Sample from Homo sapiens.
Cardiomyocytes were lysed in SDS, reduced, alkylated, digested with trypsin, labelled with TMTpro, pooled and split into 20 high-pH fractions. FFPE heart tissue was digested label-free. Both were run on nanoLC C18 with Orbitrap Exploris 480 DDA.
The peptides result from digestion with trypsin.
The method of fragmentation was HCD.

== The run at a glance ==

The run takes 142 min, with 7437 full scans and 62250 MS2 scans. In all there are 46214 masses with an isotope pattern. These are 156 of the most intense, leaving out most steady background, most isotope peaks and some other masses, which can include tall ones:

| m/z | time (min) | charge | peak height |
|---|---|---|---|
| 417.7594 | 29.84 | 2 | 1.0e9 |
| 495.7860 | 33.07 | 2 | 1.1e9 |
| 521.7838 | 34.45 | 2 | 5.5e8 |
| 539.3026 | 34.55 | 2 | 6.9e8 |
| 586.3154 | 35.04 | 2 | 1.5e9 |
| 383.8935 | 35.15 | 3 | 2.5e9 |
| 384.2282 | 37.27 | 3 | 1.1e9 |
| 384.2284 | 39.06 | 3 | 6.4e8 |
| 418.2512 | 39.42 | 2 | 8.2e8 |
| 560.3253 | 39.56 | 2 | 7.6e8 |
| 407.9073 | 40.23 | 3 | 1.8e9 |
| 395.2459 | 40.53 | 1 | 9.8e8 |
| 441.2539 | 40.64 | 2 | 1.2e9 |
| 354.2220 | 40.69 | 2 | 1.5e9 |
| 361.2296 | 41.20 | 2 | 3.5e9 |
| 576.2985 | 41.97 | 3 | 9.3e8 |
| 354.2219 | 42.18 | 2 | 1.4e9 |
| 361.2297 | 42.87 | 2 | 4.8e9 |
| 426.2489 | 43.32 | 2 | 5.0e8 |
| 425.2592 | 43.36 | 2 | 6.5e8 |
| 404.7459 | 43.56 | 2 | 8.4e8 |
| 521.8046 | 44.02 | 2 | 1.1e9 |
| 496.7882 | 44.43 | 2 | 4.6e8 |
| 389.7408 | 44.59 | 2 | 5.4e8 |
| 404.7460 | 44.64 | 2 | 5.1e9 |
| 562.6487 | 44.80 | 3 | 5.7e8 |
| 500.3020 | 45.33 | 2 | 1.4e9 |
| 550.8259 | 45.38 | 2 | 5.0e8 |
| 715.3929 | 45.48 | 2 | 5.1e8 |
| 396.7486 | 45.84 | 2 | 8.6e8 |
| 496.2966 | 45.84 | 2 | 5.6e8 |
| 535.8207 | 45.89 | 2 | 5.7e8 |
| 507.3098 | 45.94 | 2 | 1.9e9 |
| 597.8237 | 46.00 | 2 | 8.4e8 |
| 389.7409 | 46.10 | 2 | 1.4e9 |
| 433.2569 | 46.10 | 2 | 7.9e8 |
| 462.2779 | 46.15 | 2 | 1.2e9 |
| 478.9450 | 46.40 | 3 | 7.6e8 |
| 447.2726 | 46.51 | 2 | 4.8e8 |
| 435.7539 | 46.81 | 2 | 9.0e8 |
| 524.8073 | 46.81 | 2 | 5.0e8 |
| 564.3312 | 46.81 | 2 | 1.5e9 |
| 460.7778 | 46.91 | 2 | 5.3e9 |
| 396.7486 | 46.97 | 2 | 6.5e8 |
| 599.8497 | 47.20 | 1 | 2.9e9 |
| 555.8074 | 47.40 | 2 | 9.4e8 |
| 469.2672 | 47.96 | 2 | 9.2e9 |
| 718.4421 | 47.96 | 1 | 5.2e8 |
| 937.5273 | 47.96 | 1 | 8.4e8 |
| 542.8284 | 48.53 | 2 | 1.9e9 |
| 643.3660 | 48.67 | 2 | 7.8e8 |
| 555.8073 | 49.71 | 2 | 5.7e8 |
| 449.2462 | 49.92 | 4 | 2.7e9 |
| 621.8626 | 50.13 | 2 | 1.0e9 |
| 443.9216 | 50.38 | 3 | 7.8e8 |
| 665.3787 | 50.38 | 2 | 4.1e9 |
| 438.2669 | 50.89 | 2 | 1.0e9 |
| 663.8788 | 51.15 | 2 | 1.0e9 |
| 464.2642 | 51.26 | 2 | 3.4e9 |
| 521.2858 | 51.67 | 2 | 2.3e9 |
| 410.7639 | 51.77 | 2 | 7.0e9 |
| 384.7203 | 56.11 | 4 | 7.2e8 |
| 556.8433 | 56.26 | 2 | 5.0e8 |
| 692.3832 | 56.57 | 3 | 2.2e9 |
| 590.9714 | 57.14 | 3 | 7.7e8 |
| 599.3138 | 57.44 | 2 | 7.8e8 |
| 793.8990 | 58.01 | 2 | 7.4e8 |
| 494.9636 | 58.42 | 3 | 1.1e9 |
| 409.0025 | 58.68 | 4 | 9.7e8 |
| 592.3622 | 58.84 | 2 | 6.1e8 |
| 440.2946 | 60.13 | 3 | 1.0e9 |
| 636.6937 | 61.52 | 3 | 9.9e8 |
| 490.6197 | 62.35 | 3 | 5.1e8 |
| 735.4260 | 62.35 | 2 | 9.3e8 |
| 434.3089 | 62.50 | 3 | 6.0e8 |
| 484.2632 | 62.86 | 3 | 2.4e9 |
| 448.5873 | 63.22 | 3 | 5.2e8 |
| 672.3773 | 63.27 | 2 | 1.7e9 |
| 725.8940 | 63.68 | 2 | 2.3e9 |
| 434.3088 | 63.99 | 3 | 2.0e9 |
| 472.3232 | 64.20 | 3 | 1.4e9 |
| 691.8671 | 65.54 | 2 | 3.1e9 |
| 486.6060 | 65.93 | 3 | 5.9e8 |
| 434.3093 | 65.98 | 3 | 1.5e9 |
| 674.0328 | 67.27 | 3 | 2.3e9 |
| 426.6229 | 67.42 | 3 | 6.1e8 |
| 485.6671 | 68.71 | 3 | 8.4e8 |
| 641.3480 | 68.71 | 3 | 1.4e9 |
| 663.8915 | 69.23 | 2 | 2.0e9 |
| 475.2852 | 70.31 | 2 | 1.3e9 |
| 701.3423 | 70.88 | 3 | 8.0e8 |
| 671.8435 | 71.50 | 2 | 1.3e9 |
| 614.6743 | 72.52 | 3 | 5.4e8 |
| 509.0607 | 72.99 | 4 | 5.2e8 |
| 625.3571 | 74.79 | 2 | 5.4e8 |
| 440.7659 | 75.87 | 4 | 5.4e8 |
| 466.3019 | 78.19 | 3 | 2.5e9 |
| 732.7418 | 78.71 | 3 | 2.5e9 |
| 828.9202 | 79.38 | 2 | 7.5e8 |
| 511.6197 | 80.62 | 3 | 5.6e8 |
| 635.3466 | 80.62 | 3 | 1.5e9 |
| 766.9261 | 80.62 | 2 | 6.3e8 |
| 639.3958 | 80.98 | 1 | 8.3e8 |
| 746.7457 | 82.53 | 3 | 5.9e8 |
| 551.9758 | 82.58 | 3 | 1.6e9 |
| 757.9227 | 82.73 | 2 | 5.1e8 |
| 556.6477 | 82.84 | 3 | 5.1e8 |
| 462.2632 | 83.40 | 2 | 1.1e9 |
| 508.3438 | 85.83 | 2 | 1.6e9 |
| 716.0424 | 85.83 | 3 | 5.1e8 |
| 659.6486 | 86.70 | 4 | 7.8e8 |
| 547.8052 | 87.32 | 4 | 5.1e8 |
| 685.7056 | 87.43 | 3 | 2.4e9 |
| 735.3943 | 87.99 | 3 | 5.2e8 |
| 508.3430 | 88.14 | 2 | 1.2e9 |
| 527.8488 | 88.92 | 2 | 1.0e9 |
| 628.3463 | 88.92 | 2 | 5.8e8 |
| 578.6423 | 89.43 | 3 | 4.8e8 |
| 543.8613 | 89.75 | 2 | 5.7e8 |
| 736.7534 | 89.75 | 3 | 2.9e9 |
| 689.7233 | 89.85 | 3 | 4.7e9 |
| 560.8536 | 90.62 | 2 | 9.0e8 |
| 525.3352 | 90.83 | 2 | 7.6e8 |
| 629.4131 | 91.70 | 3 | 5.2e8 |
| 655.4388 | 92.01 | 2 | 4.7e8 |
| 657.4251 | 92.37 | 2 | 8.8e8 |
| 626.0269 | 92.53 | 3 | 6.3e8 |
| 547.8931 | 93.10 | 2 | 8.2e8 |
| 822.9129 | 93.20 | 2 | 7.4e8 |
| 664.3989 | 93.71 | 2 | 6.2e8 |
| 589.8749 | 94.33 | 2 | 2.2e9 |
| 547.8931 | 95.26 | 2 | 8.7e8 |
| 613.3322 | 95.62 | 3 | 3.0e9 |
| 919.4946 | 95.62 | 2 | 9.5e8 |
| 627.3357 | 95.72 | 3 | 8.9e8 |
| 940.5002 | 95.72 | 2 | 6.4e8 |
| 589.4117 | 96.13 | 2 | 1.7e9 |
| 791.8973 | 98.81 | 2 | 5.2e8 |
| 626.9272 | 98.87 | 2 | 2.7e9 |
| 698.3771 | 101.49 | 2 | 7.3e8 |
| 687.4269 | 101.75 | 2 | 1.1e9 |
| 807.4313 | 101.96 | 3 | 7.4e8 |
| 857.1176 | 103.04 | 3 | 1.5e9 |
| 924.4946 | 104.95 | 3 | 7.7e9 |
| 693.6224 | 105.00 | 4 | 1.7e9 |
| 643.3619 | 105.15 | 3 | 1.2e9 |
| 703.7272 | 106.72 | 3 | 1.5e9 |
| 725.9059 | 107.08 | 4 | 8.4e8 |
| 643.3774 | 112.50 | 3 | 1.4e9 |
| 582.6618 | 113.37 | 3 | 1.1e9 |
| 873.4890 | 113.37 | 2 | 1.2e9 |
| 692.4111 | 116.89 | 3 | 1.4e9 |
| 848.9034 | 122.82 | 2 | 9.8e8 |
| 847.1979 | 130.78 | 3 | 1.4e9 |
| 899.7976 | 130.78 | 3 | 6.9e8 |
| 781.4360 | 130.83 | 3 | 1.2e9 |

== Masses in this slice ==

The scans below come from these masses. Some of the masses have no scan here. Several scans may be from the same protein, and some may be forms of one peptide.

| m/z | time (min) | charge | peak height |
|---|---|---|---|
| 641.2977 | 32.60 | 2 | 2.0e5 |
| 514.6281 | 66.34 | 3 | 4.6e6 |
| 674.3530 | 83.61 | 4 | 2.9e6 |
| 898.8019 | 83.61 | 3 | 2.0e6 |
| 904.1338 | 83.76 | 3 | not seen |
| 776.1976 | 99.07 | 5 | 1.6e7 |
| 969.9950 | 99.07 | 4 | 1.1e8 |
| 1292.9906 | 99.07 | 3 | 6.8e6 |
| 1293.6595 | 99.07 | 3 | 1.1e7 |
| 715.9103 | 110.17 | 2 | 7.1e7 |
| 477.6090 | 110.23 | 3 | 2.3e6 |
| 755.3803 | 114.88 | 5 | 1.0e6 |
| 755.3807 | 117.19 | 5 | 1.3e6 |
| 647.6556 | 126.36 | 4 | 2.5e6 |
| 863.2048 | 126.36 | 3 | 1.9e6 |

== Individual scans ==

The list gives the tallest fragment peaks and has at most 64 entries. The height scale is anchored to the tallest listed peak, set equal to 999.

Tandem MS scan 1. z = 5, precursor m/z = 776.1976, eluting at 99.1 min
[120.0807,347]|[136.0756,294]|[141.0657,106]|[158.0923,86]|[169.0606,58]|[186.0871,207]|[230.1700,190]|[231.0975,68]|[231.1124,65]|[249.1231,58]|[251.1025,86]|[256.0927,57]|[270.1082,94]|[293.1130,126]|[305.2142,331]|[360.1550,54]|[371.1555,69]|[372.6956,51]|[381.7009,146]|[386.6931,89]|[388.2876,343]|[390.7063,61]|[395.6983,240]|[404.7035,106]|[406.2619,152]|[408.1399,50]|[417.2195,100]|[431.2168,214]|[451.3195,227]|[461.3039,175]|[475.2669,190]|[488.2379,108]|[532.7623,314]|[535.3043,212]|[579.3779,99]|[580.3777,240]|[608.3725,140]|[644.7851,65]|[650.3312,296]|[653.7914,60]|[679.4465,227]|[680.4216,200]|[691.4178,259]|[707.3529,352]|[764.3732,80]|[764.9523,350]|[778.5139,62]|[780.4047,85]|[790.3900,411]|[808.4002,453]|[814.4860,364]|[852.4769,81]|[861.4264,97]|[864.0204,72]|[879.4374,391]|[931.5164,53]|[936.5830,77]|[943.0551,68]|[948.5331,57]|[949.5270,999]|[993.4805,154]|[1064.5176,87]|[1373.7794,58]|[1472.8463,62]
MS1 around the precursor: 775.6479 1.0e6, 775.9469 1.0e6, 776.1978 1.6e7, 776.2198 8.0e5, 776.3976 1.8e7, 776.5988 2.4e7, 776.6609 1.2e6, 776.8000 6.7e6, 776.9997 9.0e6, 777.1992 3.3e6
Labelled peaks: 120.0807 is immonium F; 136.0756 is immonium Y; 158.0923 is internal-AN-CO; 186.0871 is internal-AN; 231.0975 is internal-TE; 231.1124 is internal-FT-H2O; 249.1231 is internal-FT; 270.1082 is internal-PGD; 293.1130 is internal-YE; 305.2142 is whole tag; 371.1555 is internal-PGDT; 406.2619 is b1; 408.1399 is internal-DYE; 451.3195 is y1; 475.2669 is y6^2+; 535.3043 is b2; 579.3779 is y2; 580.3777 is internal-FK(tmtpro); 650.3312 is b3; 679.4465 is internal-VFK(tmtpro); 680.4216 is y3; 691.4178 is y7^2+; 707.3529 is b4; 764.9523 is y8^2+; 778.5139 is internal-VVFK(tmtpro); 780.4047 is a5; 790.3900 is b5-H2O; 808.4002 is b5; 814.4860 is y9^2+; 852.4769 is y5; 861.4264 is b6-H2O; 864.0204 is y10^2+; 879.4374 is b6; 931.5164 is y6-H2O; 943.0551 is y12^2+; 949.5270 is y6; 993.4805 is b7; 1064.5176 is b8
Top hit: (tmtpro)-TEDGTANAGSDYEFTEGTVVFK(tmtpro)PGDTQK(tmtpro) (99%)

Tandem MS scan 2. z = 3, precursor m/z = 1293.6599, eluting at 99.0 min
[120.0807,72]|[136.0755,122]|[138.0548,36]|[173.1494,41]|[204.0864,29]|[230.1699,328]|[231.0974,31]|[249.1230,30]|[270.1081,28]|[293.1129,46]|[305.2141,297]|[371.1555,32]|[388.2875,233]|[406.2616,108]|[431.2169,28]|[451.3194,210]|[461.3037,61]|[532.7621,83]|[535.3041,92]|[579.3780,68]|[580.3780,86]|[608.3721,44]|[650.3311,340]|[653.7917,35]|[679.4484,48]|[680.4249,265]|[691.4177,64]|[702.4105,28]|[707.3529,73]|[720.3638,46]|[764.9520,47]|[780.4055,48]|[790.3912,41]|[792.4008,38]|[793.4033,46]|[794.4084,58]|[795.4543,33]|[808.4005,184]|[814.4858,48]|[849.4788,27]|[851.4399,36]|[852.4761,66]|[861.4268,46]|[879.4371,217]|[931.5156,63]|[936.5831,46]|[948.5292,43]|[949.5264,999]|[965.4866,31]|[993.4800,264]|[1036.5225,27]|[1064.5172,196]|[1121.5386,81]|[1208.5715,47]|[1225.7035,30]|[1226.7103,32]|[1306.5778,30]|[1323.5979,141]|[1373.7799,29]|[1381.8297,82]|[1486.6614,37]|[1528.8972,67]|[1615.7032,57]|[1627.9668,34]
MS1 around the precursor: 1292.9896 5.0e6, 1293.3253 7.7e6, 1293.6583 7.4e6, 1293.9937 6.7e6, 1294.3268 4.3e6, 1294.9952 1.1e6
Labelled peaks: 120.0807 is immonium F; 136.0755 is immonium Y; 231.0974 is internal-TE; 249.1230 is internal-FT; 270.1081 is internal-PGD; 293.1129 is internal-YE; 305.2141 is whole tag; 371.1555 is internal-PGDT; 406.2616 is b1; 451.3194 is y1; 535.3041 is b2; 579.3780 is y2; 580.3780 is internal-FK(tmtpro); 650.3311 is b3; 679.4484 is internal-VFK(tmtpro); 680.4249 is y3; 691.4177 is y7^2+; 702.4105 is internal-K(tmtpro)PGD; 707.3529 is b4; 764.9520 is y8^2+; 780.4055 is a5; 790.3912 is b5-H2O; 795.4543 is y4; 808.4005 is b5; 814.4858 is y9^2+; 851.4399 is a6; 852.4761 is y5; 861.4268 is b6-H2O; 879.4371 is b6; 931.5156 is y6-H2O; 949.5264 is y6; 965.4866 is a7; 993.4800 is b7; 1036.5225 is a8; 1064.5172 is b8; 1121.5386 is b9; 1208.5715 is b10; 1306.5778 is b11-NH3; 1323.5979 is b11; 1381.8297 is y7; 1486.6614 is b12; 1528.8972 is y8; 1615.7032 is b13; 1627.9668 is y9
Top hit: (tmtpro)-TEDGTANAGSDYEFTEGTVVFK(tmtpro)PGDTQK(tmtpro) picked at isotope +2 (99%)

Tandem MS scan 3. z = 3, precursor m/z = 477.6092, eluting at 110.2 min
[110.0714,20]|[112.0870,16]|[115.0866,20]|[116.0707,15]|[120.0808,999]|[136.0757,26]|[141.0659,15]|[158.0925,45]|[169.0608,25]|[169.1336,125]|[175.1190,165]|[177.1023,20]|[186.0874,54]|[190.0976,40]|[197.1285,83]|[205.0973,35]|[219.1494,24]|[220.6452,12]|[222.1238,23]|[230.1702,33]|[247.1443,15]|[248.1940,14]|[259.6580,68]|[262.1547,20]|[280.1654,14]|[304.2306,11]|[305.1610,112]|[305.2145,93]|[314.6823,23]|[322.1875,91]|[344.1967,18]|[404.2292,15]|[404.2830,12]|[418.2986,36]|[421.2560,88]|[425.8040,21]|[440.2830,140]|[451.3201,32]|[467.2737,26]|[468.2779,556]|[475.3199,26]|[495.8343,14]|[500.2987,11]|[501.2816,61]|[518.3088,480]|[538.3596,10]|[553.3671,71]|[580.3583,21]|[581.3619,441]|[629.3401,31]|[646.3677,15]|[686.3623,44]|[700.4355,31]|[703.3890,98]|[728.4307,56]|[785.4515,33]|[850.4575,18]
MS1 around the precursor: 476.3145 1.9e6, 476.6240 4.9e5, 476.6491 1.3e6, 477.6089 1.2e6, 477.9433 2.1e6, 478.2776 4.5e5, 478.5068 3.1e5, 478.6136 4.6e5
Labelled peaks: 112.0870 is immonium R-NH3; 120.0808 is immonium F; 136.0757 is immonium Y; 158.0925 is y1-NH3; 169.1336 is internal-PV-CO; 175.1190 is y1; 177.1023 is internal-FG-CO; 186.0874 is internal-GQ; 197.1285 is internal-PV; 205.0973 is internal-FG; 219.1494 is internal-VF-CO; 247.1443 is internal-VF; 259.6580 is y4^2+; 305.1610 is y2-NH3; 305.2145 is whole tag; 322.1875 is y2; 344.1967 is internal-PVF; 404.2292 is y3-NH3; 421.2560 is y3; 440.2830 is a1; 468.2779 is b1; 500.2987 is y4-H2O; 501.2816 is y4-NH3; 518.3088 is y4; 553.3671 is a2; 581.3619 is b2; 629.3401 is y5-NH3; 646.3677 is y5; 686.3623 is y6-NH3; 700.4355 is a3; 703.3890 is y6; 728.4307 is b3; 785.4515 is b4; 850.4575 is y7
Top hit: (tmtpro)-YLFGQPVFR (99%)

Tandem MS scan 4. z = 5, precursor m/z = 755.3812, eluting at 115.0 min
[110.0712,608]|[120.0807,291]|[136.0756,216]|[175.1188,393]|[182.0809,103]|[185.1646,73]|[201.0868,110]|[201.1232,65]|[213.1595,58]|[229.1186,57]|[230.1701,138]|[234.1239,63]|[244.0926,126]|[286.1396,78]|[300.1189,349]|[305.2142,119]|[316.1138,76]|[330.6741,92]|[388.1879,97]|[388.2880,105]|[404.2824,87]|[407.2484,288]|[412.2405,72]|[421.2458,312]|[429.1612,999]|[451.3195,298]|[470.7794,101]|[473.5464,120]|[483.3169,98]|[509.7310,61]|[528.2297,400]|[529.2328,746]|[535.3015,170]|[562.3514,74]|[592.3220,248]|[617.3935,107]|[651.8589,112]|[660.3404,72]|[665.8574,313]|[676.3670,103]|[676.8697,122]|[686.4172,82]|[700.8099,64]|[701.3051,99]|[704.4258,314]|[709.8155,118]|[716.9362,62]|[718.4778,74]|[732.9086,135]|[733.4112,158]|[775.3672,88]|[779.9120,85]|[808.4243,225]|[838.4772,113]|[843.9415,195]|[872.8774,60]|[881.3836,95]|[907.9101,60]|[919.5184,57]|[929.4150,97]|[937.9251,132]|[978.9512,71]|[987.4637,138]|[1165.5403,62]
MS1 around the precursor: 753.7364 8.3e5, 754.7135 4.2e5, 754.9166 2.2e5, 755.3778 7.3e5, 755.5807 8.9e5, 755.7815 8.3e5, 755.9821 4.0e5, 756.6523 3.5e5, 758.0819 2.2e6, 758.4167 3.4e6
Labelled peaks: 110.0712 is immonium H; 120.0807 is immonium F; 175.1188 is y1; 185.1646 is internal-LV-CO; 201.0868 is internal-EA; 201.1232 is internal-VE-CO; 213.1595 is internal-LV; 229.1186 is internal-VE; 244.0926 is internal-EN; 286.1396 is internal-LDG; 305.2142 is whole tag; 330.6741 is y5^2+; 388.1879 is y6^2+; 404.2824 is b1; 412.2405 is b5-H2O^2+; 421.2458 is b5^2+; 470.7794 is b6^2+; 473.5464 is y11^3+; 509.7310 is y8^2+; 529.2328 is internal-ERDQ; 535.3015 is b7^2+; 592.3220 is b8^2+; 617.3935 is b3; 660.3404 is y5; 665.8574 is b9^2+; 686.4172 is b4-H2O; 700.8099 is y11-H2O^2+; 701.3051 is y11-NH3^2+; 704.4258 is b4; 709.8155 is y11^2+; 775.3672 is y6; 779.9120 is b11^2+; 808.4243 is b12^2+; 843.9415 is b13^2+; 872.8774 is y14-NH3^2+; 881.3836 is y14^2+; 929.4150 is y15-NH3^2+; 937.9251 is y15^2+; 978.9512 is y16-NH3^2+; 987.4637 is y16^2+; 1165.5403 is y20^2+
Top hit: (tmtpro)-VVNSHVENFLDGALVLEVDERDQDDEEARR (99%)

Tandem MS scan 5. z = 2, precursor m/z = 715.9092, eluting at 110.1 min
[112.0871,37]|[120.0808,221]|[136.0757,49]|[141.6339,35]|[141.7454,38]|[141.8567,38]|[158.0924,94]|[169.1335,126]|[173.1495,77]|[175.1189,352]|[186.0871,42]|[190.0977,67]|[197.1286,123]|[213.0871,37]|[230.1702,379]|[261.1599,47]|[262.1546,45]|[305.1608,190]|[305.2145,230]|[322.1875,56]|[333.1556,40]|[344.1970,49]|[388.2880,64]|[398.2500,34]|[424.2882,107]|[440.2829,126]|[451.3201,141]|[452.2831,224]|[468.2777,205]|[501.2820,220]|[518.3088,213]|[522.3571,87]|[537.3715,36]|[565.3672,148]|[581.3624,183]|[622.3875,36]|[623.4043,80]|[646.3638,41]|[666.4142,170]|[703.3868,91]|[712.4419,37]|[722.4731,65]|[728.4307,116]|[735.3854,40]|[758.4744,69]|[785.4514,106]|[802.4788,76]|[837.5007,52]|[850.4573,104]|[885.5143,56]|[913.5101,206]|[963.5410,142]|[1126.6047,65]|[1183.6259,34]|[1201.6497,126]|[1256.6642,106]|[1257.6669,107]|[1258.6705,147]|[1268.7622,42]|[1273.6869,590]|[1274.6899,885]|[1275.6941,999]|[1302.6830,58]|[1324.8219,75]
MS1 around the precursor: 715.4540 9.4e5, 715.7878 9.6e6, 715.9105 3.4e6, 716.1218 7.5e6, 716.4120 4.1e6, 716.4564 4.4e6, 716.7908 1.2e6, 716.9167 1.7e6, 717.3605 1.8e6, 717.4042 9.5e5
The same neutral mass as scan 3, in a different charge state and at about the same time. The peaks in common include that scan's b3, b4, y1, y2, y4, y5, y6 and y7.
Labelled peaks: 112.0871 is immonium R-NH3; 120.0808 is immonium F; 136.0757 is immonium Y; 158.0924 is y1-NH3; 175.1189 is y1; 305.1608 is y2-NH3; 305.2145 is whole tag; 322.1875 is y2; 333.1556 is internal-FGQ; 344.1970 is internal-PVF; 440.2829 is a1; 468.2777 is b1; 501.2820 is y4-NH3; 518.3088 is y4; 581.3624 is b2; 646.3638 is y5; 703.3868 is y6; 728.4307 is b3; 785.4514 is b4; 850.4573 is y7; 885.5143 is a5; 913.5101 is b5; 963.5410 is y8
Top hit: (tmtpro)-YLFGQPVFR (99%)
Likely also present: (tmtpro)-FLTPLK(tmtpro)DVTAK(tmtpro) [z=3] - 451.3201 is y1; 522.3571 is y2; 565.3672 is b2; 623.4043 is y3; 666.4142 is b3; 722.4731 is y4; 837.5007 is y5

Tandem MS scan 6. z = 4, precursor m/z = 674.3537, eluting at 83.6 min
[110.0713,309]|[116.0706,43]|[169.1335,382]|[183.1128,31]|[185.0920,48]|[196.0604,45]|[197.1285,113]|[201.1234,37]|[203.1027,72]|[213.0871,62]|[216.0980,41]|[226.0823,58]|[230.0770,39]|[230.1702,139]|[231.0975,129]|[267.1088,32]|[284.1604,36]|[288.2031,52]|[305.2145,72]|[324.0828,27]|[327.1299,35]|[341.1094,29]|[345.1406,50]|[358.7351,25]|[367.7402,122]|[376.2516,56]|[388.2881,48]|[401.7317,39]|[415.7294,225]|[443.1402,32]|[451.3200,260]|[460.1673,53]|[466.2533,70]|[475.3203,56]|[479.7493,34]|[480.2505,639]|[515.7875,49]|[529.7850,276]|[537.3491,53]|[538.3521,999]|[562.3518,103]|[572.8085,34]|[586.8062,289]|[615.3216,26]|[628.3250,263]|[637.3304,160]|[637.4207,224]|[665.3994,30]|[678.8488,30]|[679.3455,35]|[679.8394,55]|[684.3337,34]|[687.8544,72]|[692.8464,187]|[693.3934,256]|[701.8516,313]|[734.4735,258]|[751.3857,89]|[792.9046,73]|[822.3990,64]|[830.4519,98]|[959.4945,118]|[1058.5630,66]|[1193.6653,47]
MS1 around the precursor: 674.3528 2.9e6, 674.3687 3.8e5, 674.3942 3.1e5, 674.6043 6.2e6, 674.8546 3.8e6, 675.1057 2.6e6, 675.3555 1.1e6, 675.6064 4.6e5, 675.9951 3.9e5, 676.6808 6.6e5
Labelled peaks: 110.0713 is immonium H; 169.1335 is internal-PV-CO; 183.1128 is internal-VT-H2O; 185.0920 is internal-DP-CO; 197.1285 is internal-PV; 201.1234 is internal-VT; 203.1027 is internal-TE-CO; 213.0871 is internal-DP; 216.0980 is internal-NT; 230.0770 is internal-ND; 231.0975 is internal-TE; 267.1088 is internal-HE; 284.1604 is internal-PVS; 305.2145 is whole tag; 327.1299 is internal-NDP; 345.1406 is internal-NTE; 358.7351 is y4-H2O^2+; 367.7402 is y4^2+; 376.2516 is b1; 415.7294 is b5^2+; 451.3200 is y1; 460.1673 is internal-TEND; 475.3203 is b2; 480.2505 is b6^2+; 529.7850 is b7^2+; 538.3521 is y2; 562.3518 is b3; 586.8062 is b8^2+; 628.3250 is b9-H2O^2+; 637.3304 is b9^2+; 637.4207 is y3; 665.3994 is a4; 692.8464 is b10-H2O^2+; 693.3934 is b4; 701.8516 is b10^2+; 734.4735 is y4; 751.3857 is b11^2+; 792.9046 is b12-H2O^2+; 830.4519 is b5; 959.4945 is b6; 1058.5630 is b7
Top hit: (tmtpro)-AVSMHEVNTEVTENDPVSK(tmtpro) (99%)

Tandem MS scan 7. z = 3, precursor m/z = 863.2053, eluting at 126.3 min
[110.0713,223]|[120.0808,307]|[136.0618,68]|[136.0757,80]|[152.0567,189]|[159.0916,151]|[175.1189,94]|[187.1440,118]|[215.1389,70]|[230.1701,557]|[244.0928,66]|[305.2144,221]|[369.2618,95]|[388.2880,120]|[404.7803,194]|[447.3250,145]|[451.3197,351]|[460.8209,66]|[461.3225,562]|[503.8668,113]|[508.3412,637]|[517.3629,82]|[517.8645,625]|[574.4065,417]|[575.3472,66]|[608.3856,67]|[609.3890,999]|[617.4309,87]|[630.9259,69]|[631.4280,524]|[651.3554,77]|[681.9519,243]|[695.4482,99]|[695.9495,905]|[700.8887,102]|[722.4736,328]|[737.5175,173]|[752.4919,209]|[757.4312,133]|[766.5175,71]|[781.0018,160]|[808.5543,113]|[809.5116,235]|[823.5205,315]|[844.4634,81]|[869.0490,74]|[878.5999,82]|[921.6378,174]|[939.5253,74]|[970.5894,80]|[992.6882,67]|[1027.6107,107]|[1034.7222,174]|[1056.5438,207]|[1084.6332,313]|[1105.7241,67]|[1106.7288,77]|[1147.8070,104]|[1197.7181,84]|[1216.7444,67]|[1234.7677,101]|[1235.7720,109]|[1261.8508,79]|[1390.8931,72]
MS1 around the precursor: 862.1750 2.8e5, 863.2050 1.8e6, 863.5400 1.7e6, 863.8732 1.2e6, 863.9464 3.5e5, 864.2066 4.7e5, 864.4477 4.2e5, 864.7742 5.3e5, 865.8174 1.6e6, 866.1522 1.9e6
Labelled peaks: 120.0808 is immonium F; 187.1440 is internal-TI-CO; 215.1389 is internal-TI; 244.0928 is internal-NE; 305.2144 is whole tag; 369.2618 is b1^2+; 404.7803 is b2^2+; 451.3197 is y1; 461.3225 is b3^2+; 508.3412 is y2; 517.8645 is b4^2+; 574.4065 is b5^2+; 609.3890 is y3; 631.4280 is b6^2+; 695.9495 is b7^2+; 722.4736 is y4; 737.5175 is b1; 752.4919 is b8^2+; 781.0018 is b9^2+; 808.5543 is b2; 809.5116 is b10^2+; 823.5205 is y5; 921.6378 is b3; 970.5894 is y6; 1027.6107 is y7; 1034.7222 is b4; 1084.6332 is y8; 1147.8070 is b5; 1197.7181 is y9; 1261.8508 is b6; 1390.8931 is b7
Top hit: (tmtpro)-K(tmtpro)ALLLNELGGFTITGK(tmtpro) (99%)

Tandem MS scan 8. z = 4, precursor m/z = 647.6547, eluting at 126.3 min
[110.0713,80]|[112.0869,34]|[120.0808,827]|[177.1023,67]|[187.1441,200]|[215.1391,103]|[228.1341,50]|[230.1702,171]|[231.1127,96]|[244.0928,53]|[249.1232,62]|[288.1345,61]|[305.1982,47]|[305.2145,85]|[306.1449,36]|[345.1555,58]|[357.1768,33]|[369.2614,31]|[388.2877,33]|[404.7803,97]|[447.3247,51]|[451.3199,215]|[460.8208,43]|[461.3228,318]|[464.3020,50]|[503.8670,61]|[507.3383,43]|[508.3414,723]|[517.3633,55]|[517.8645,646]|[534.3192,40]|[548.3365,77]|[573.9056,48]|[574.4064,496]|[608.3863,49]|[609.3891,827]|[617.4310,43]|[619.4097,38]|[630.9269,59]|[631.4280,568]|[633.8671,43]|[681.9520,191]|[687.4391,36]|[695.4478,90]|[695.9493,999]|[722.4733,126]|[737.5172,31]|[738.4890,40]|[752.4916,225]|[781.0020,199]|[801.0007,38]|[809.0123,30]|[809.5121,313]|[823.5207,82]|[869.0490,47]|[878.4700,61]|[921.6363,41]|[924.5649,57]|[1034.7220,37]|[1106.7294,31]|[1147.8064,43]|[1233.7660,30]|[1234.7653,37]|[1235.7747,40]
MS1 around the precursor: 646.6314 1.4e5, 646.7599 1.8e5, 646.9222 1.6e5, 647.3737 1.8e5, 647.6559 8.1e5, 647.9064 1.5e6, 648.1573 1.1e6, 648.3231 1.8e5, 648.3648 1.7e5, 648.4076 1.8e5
Same neutral mass as scan 7, in a different charge state and at about the same time. Recurring here: scan 7's b8^2+, b9^2+, b10^2+, y1, y2, y3, y4 and y5.
Labelled peaks: 120.0808 is immonium F; 187.1441 is internal-TI-CO; 215.1391 is internal-TI; 228.1341 is internal-LN; 231.1127 is internal-FT-H2O; 244.0928 is internal-NE; 249.1232 is internal-FT; 288.1345 is internal-GFT-H2O; 305.1982 is y3^2+; 305.2145 is whole tag; 306.1449 is internal-GFT; 357.1768 is internal-LNE; 369.2614 is b1^2+; 404.7803 is b2^2+; 451.3199 is y1; 461.3228 is b3^2+; 508.3414 is y2; 517.8645 is b4^2+; 574.4064 is b5^2+; 609.3891 is y3; 631.4280 is b6^2+; 687.4391 is b7-NH3^2+; 695.9493 is b7^2+; 722.4733 is y4; 737.5172 is b1; 752.4916 is b8^2+; 781.0020 is b9^2+; 801.0007 is b10-NH3^2+; 809.5121 is b10^2+; 823.5207 is y5; 921.6363 is b3; 924.5649 is b12-H2O^2+; 1034.7220 is b4; 1147.8064 is b5
Top hit: (tmtpro)-K(tmtpro)ALLLNELGGFTITGK(tmtpro) (99%)

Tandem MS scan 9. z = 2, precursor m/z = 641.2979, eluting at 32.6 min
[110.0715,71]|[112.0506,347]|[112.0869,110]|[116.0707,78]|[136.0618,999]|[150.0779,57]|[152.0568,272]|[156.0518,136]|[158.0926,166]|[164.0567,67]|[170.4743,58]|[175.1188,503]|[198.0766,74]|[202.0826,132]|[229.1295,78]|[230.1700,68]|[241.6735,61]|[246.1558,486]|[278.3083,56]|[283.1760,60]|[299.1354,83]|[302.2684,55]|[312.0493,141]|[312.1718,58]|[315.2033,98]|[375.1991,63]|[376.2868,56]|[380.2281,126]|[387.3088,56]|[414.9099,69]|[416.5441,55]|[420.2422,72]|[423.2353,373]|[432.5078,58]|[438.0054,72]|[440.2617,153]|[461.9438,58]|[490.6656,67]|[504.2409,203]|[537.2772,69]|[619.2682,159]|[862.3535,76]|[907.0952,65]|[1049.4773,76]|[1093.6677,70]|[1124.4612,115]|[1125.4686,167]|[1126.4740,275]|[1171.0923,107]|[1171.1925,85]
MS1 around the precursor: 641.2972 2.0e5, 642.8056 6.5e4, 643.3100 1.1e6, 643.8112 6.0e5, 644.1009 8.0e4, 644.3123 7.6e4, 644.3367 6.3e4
Labelled peaks: 112.0869 is immonium R-NH3; 158.0926 is y1-NH3; 175.1188 is y1; 229.1295 is y2-NH3; 246.1558 is y2; 375.1991 is y3; 420.2422 is b1; 504.2409 is y4; 619.2682 is y5; 862.3535 is y7
Top hit: (tmtpro)-DQDDEEAR (99%)

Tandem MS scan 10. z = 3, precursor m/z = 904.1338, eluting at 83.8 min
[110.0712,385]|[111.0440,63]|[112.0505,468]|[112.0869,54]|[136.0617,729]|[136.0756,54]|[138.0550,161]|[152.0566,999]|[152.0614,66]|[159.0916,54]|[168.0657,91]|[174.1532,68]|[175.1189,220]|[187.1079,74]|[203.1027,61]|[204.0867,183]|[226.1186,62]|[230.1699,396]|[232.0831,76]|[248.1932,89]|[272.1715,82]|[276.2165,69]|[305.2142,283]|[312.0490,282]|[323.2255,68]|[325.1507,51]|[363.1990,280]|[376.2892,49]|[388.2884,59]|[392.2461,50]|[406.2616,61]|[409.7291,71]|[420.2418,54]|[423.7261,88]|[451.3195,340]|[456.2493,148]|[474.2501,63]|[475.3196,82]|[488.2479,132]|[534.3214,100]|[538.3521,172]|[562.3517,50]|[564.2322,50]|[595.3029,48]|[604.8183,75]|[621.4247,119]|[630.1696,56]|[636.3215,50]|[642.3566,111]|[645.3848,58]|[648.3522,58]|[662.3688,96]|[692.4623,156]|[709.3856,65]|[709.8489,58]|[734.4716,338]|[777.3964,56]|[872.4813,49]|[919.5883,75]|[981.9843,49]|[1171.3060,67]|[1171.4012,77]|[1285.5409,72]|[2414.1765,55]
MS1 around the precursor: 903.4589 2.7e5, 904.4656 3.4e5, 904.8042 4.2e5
Relative to scan 6, this peptide measures about 15.99 Da heavier. Shared peaks include that scan's b2, b3, y1, y2 and y4. Shifted by that mass, divided by the ion's charge: scan 6's b4 to 709.3856, b5^2+ to 423.7261, b6^2+ to 488.2479, b10^2+ to 709.8489.
Labelled peaks: 110.0712 is immonium H; 305.2142 is whole tag; 423.7261 is b5^2+; 451.3195 is y1; 475.3196 is b2; 488.2479 is b6^2+; 538.3521 is y2; 562.3517 is b3; 636.3215 is b9-H2O^2+; 645.3848 is b4-CH4SO; 709.3856 is b4; 709.8489 is b10^2+; 734.4716 is y4
Top hit: (tmtpro)-AVSM(ox)HEVNTEVTENDPVSK(tmtpro) (99%)

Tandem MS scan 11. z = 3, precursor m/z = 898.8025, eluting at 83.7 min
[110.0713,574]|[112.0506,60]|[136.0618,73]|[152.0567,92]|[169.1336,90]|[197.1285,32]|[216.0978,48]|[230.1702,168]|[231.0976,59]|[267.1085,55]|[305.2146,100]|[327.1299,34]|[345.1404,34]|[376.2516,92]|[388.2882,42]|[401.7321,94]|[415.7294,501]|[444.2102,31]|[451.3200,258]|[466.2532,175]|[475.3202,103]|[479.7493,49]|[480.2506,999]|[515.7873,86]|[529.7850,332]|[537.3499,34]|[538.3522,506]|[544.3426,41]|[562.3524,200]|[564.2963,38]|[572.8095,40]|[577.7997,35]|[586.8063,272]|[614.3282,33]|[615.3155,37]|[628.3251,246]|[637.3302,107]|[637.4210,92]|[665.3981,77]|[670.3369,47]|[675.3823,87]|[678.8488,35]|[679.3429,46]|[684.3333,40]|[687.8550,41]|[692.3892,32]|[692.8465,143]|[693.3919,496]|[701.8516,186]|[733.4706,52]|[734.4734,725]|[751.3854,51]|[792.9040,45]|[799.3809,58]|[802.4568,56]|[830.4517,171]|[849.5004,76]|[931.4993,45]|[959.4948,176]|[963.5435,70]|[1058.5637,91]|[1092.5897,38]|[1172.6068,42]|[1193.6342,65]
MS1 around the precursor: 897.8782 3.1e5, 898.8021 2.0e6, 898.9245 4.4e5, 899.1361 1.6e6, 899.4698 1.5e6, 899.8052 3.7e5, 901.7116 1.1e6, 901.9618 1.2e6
The same neutral mass as scan 6, in a different charge state and at about the same time. Shared peaks include that scan's b8^2+, b9^2+, b10^2+, b11^2+, y1, y2, y3 and y4.
Labelled peaks: 110.0713 is immonium H; 169.1336 is internal-PV-CO; 197.1285 is internal-PV; 216.0978 is internal-NT; 231.0976 is internal-TE; 267.1085 is internal-HE; 305.2146 is whole tag; 327.1299 is internal-NDP; 345.1404 is internal-NTE; 376.2516 is b1; 415.7294 is b5^2+; 444.2102 is internal-EVNT; 451.3200 is y1; 475.3202 is b2; 480.2506 is b6^2+; 529.7850 is b7^2+; 538.3522 is y2; 544.3426 is b3-H2O; 562.3524 is b3; 577.7997 is b8-H2O^2+; 586.8063 is b8^2+; 628.3251 is b9-H2O^2+; 637.3302 is b9^2+; 637.4210 is y3; 665.3981 is a4; 675.3823 is b4-H2O; 692.8465 is b10-H2O^2+; 693.3919 is b4; 701.8516 is b10^2+; 734.4734 is y4; 751.3854 is b11^2+; 792.9040 is b12-H2O^2+; 802.4568 is a5; 830.4517 is b5; 849.5004 is y5; 931.4993 is a6; 959.4948 is b6; 963.5435 is y6; 1058.5637 is b7; 1092.5897 is y7; 1172.6068 is b8; 1193.6342 is y8
Top hit: (tmtpro)-AVSMHEVNTEVTENDPVSK(tmtpro) (99%)

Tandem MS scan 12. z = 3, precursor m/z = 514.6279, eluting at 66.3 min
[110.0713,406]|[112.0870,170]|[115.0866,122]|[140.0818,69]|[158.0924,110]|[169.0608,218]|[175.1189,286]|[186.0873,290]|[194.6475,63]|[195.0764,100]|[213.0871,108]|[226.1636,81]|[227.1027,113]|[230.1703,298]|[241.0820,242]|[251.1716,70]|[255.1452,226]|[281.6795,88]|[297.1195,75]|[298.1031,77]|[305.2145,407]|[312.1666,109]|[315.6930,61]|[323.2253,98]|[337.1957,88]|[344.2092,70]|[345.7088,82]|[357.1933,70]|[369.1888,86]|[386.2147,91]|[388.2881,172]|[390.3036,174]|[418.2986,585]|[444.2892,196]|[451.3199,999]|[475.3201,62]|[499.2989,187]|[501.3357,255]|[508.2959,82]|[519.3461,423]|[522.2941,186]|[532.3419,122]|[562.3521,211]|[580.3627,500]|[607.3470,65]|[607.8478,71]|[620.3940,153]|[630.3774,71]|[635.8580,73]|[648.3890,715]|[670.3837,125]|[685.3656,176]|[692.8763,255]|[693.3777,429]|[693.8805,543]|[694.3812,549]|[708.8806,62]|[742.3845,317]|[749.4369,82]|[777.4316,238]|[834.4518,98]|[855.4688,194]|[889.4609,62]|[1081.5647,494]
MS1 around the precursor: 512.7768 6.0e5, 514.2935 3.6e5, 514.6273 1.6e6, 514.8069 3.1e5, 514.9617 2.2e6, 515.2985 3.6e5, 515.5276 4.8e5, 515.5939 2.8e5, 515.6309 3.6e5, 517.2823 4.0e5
Labelled peaks: 112.0870 is immonium R-NH3; 158.0924 is y1-NH3; 175.1189 is y1; 255.1452 is y2-NH3; 305.2145 is whole tag; 312.1666 is y3-NH3; 344.2092 is b3^2+; 369.1888 is y4-NH3; 386.2147 is y4; 499.2989 is y5; 522.2941 is b7^2+; 607.3470 is b9^2+; 607.8478 is b9^2+ M+1; 635.8580 is b10^2+; 670.3837 is b3-NH3; 685.3656 is y7; 742.3845 is y8; 855.4688 is y9; 1081.5647 is y11
Top hit: (tmtpro)-RPEIGGELGGPR (99%)

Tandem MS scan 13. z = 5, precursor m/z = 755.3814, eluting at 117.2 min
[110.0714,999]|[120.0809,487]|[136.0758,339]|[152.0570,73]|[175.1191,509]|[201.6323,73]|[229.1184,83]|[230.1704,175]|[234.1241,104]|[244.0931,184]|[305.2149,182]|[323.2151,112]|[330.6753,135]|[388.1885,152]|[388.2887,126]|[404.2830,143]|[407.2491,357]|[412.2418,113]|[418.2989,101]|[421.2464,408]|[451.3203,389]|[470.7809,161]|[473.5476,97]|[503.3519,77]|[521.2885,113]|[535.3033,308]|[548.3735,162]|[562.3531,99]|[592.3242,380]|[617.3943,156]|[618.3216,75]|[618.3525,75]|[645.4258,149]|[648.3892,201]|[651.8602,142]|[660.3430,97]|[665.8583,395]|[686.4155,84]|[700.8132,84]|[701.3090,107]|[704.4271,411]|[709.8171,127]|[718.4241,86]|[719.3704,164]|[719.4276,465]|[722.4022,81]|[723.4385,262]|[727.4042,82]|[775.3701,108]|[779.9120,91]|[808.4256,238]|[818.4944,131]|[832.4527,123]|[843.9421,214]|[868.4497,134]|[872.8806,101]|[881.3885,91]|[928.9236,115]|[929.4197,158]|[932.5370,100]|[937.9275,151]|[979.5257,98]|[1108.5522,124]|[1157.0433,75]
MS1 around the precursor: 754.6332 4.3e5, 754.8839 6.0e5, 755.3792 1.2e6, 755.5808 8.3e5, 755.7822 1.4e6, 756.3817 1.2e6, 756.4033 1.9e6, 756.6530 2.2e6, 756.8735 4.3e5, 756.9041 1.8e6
The same precursor as scan 4, but 2 min later. Shared peaks include scan 4's y5, y5^2+, y6, y6^2+, y11^2+, y11^3+, y14^2+ and y15^2+.
Labelled peaks: 110.0714 is immonium H; 120.0809 is immonium F; 175.1191 is y1; 201.6323 is y3^2+; 229.1184 is internal-VE; 244.0931 is internal-EN; 305.2149 is whole tag; 330.6753 is y5^2+; 388.1885 is y6^2+; 404.2830 is b1; 412.2418 is b5-H2O^2+; 421.2464 is b5^2+; 470.7809 is b6^2+; 473.5476 is y11^3+; 503.3519 is b2; 535.3033 is b7^2+; 592.3242 is b8^2+; 617.3943 is b3; 660.3430 is y5; 665.8583 is b9^2+; 686.4155 is b4-H2O; 700.8132 is y11-H2O^2+; 701.3090 is y11-NH3^2+; 704.4271 is b4; 709.8171 is y11^2+; 722.4022 is b10^2+; 775.3701 is y6; 779.9120 is b11^2+; 808.4256 is b12^2+; 843.9421 is b13^2+; 872.8806 is y14-NH3^2+; 881.3885 is y14^2+; 928.9236 is y15-H2O^2+; 929.4197 is y15-NH3^2+; 937.9275 is y15^2+; 1157.0433 is y20-NH3^2+
Top hit: (tmtpro)-VVNSHVENFLDGALVLEVDERDQDDEEARR (99%)

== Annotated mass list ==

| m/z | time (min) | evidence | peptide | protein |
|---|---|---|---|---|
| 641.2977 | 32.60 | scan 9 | (tmtpro)-DQDDEEAR | SLC8A1 |
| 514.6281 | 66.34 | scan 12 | (tmtpro)-RPEIGGELGGPR | SLC8A1 |
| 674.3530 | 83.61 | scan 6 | (tmtpro)-AVSMHEVNTEVTENDPVSK(tmtpro) | SLC8A1 |
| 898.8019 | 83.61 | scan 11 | (tmtpro)-AVSMHEVNTEVTENDPVSK(tmtpro) | SLC8A1 |
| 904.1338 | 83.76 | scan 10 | (tmtpro)-AVSM(ox)HEVNTEVTENDPVSK(tmtpro) | SLC8A1 |
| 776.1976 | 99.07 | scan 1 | (tmtpro)-TEDGTANAGSDYEFTEGTVVFK(tmtpro)PGDTQK(tmtpro) | SLC8A1 |
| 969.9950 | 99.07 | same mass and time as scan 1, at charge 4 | (tmtpro)-TEDGTANAGSDYEFTEGTVVFK(tmtpro)PGDTQK(tmtpro) | SLC8A1 |
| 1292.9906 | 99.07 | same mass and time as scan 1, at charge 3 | (tmtpro)-TEDGTANAGSDYEFTEGTVVFK(tmtpro)PGDTQK(tmtpro) | SLC8A1 |
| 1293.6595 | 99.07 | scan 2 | (tmtpro)-TEDGTANAGSDYEFTEGTVVFK(tmtpro)PGDTQK(tmtpro) picked at isotope +2 | SLC8A1 |
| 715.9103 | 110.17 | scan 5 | (tmtpro)-YLFGQPVFR | SLC8A1 |
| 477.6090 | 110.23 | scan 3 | (tmtpro)-YLFGQPVFR | SLC8A1 |
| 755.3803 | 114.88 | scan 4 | (tmtpro)-VVNSHVENFLDGALVLEVDERDQDDEEARR | SLC8A1 |
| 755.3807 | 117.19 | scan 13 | (tmtpro)-VVNSHVENFLDGALVLEVDERDQDDEEARR | SLC8A1 |
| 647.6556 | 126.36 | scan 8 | (tmtpro)-K(tmtpro)ALLLNELGGFTITGK(tmtpro) | SLC8A1 |
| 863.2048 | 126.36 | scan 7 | (tmtpro)-K(tmtpro)ALLLNELGGFTITGK(tmtpro) | SLC8A1 |

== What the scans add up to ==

- Scans 1, 2, 3, 4, 5, 6, 7, 8, 9, 10, 11, 12 and 13: 7 peptides of Sodium/calcium exchanger 1 (SLC8A1, P32418). These scans cover residues 295-324, 390-408, 446-473, 638-662 and 930-941 of its 973 residues.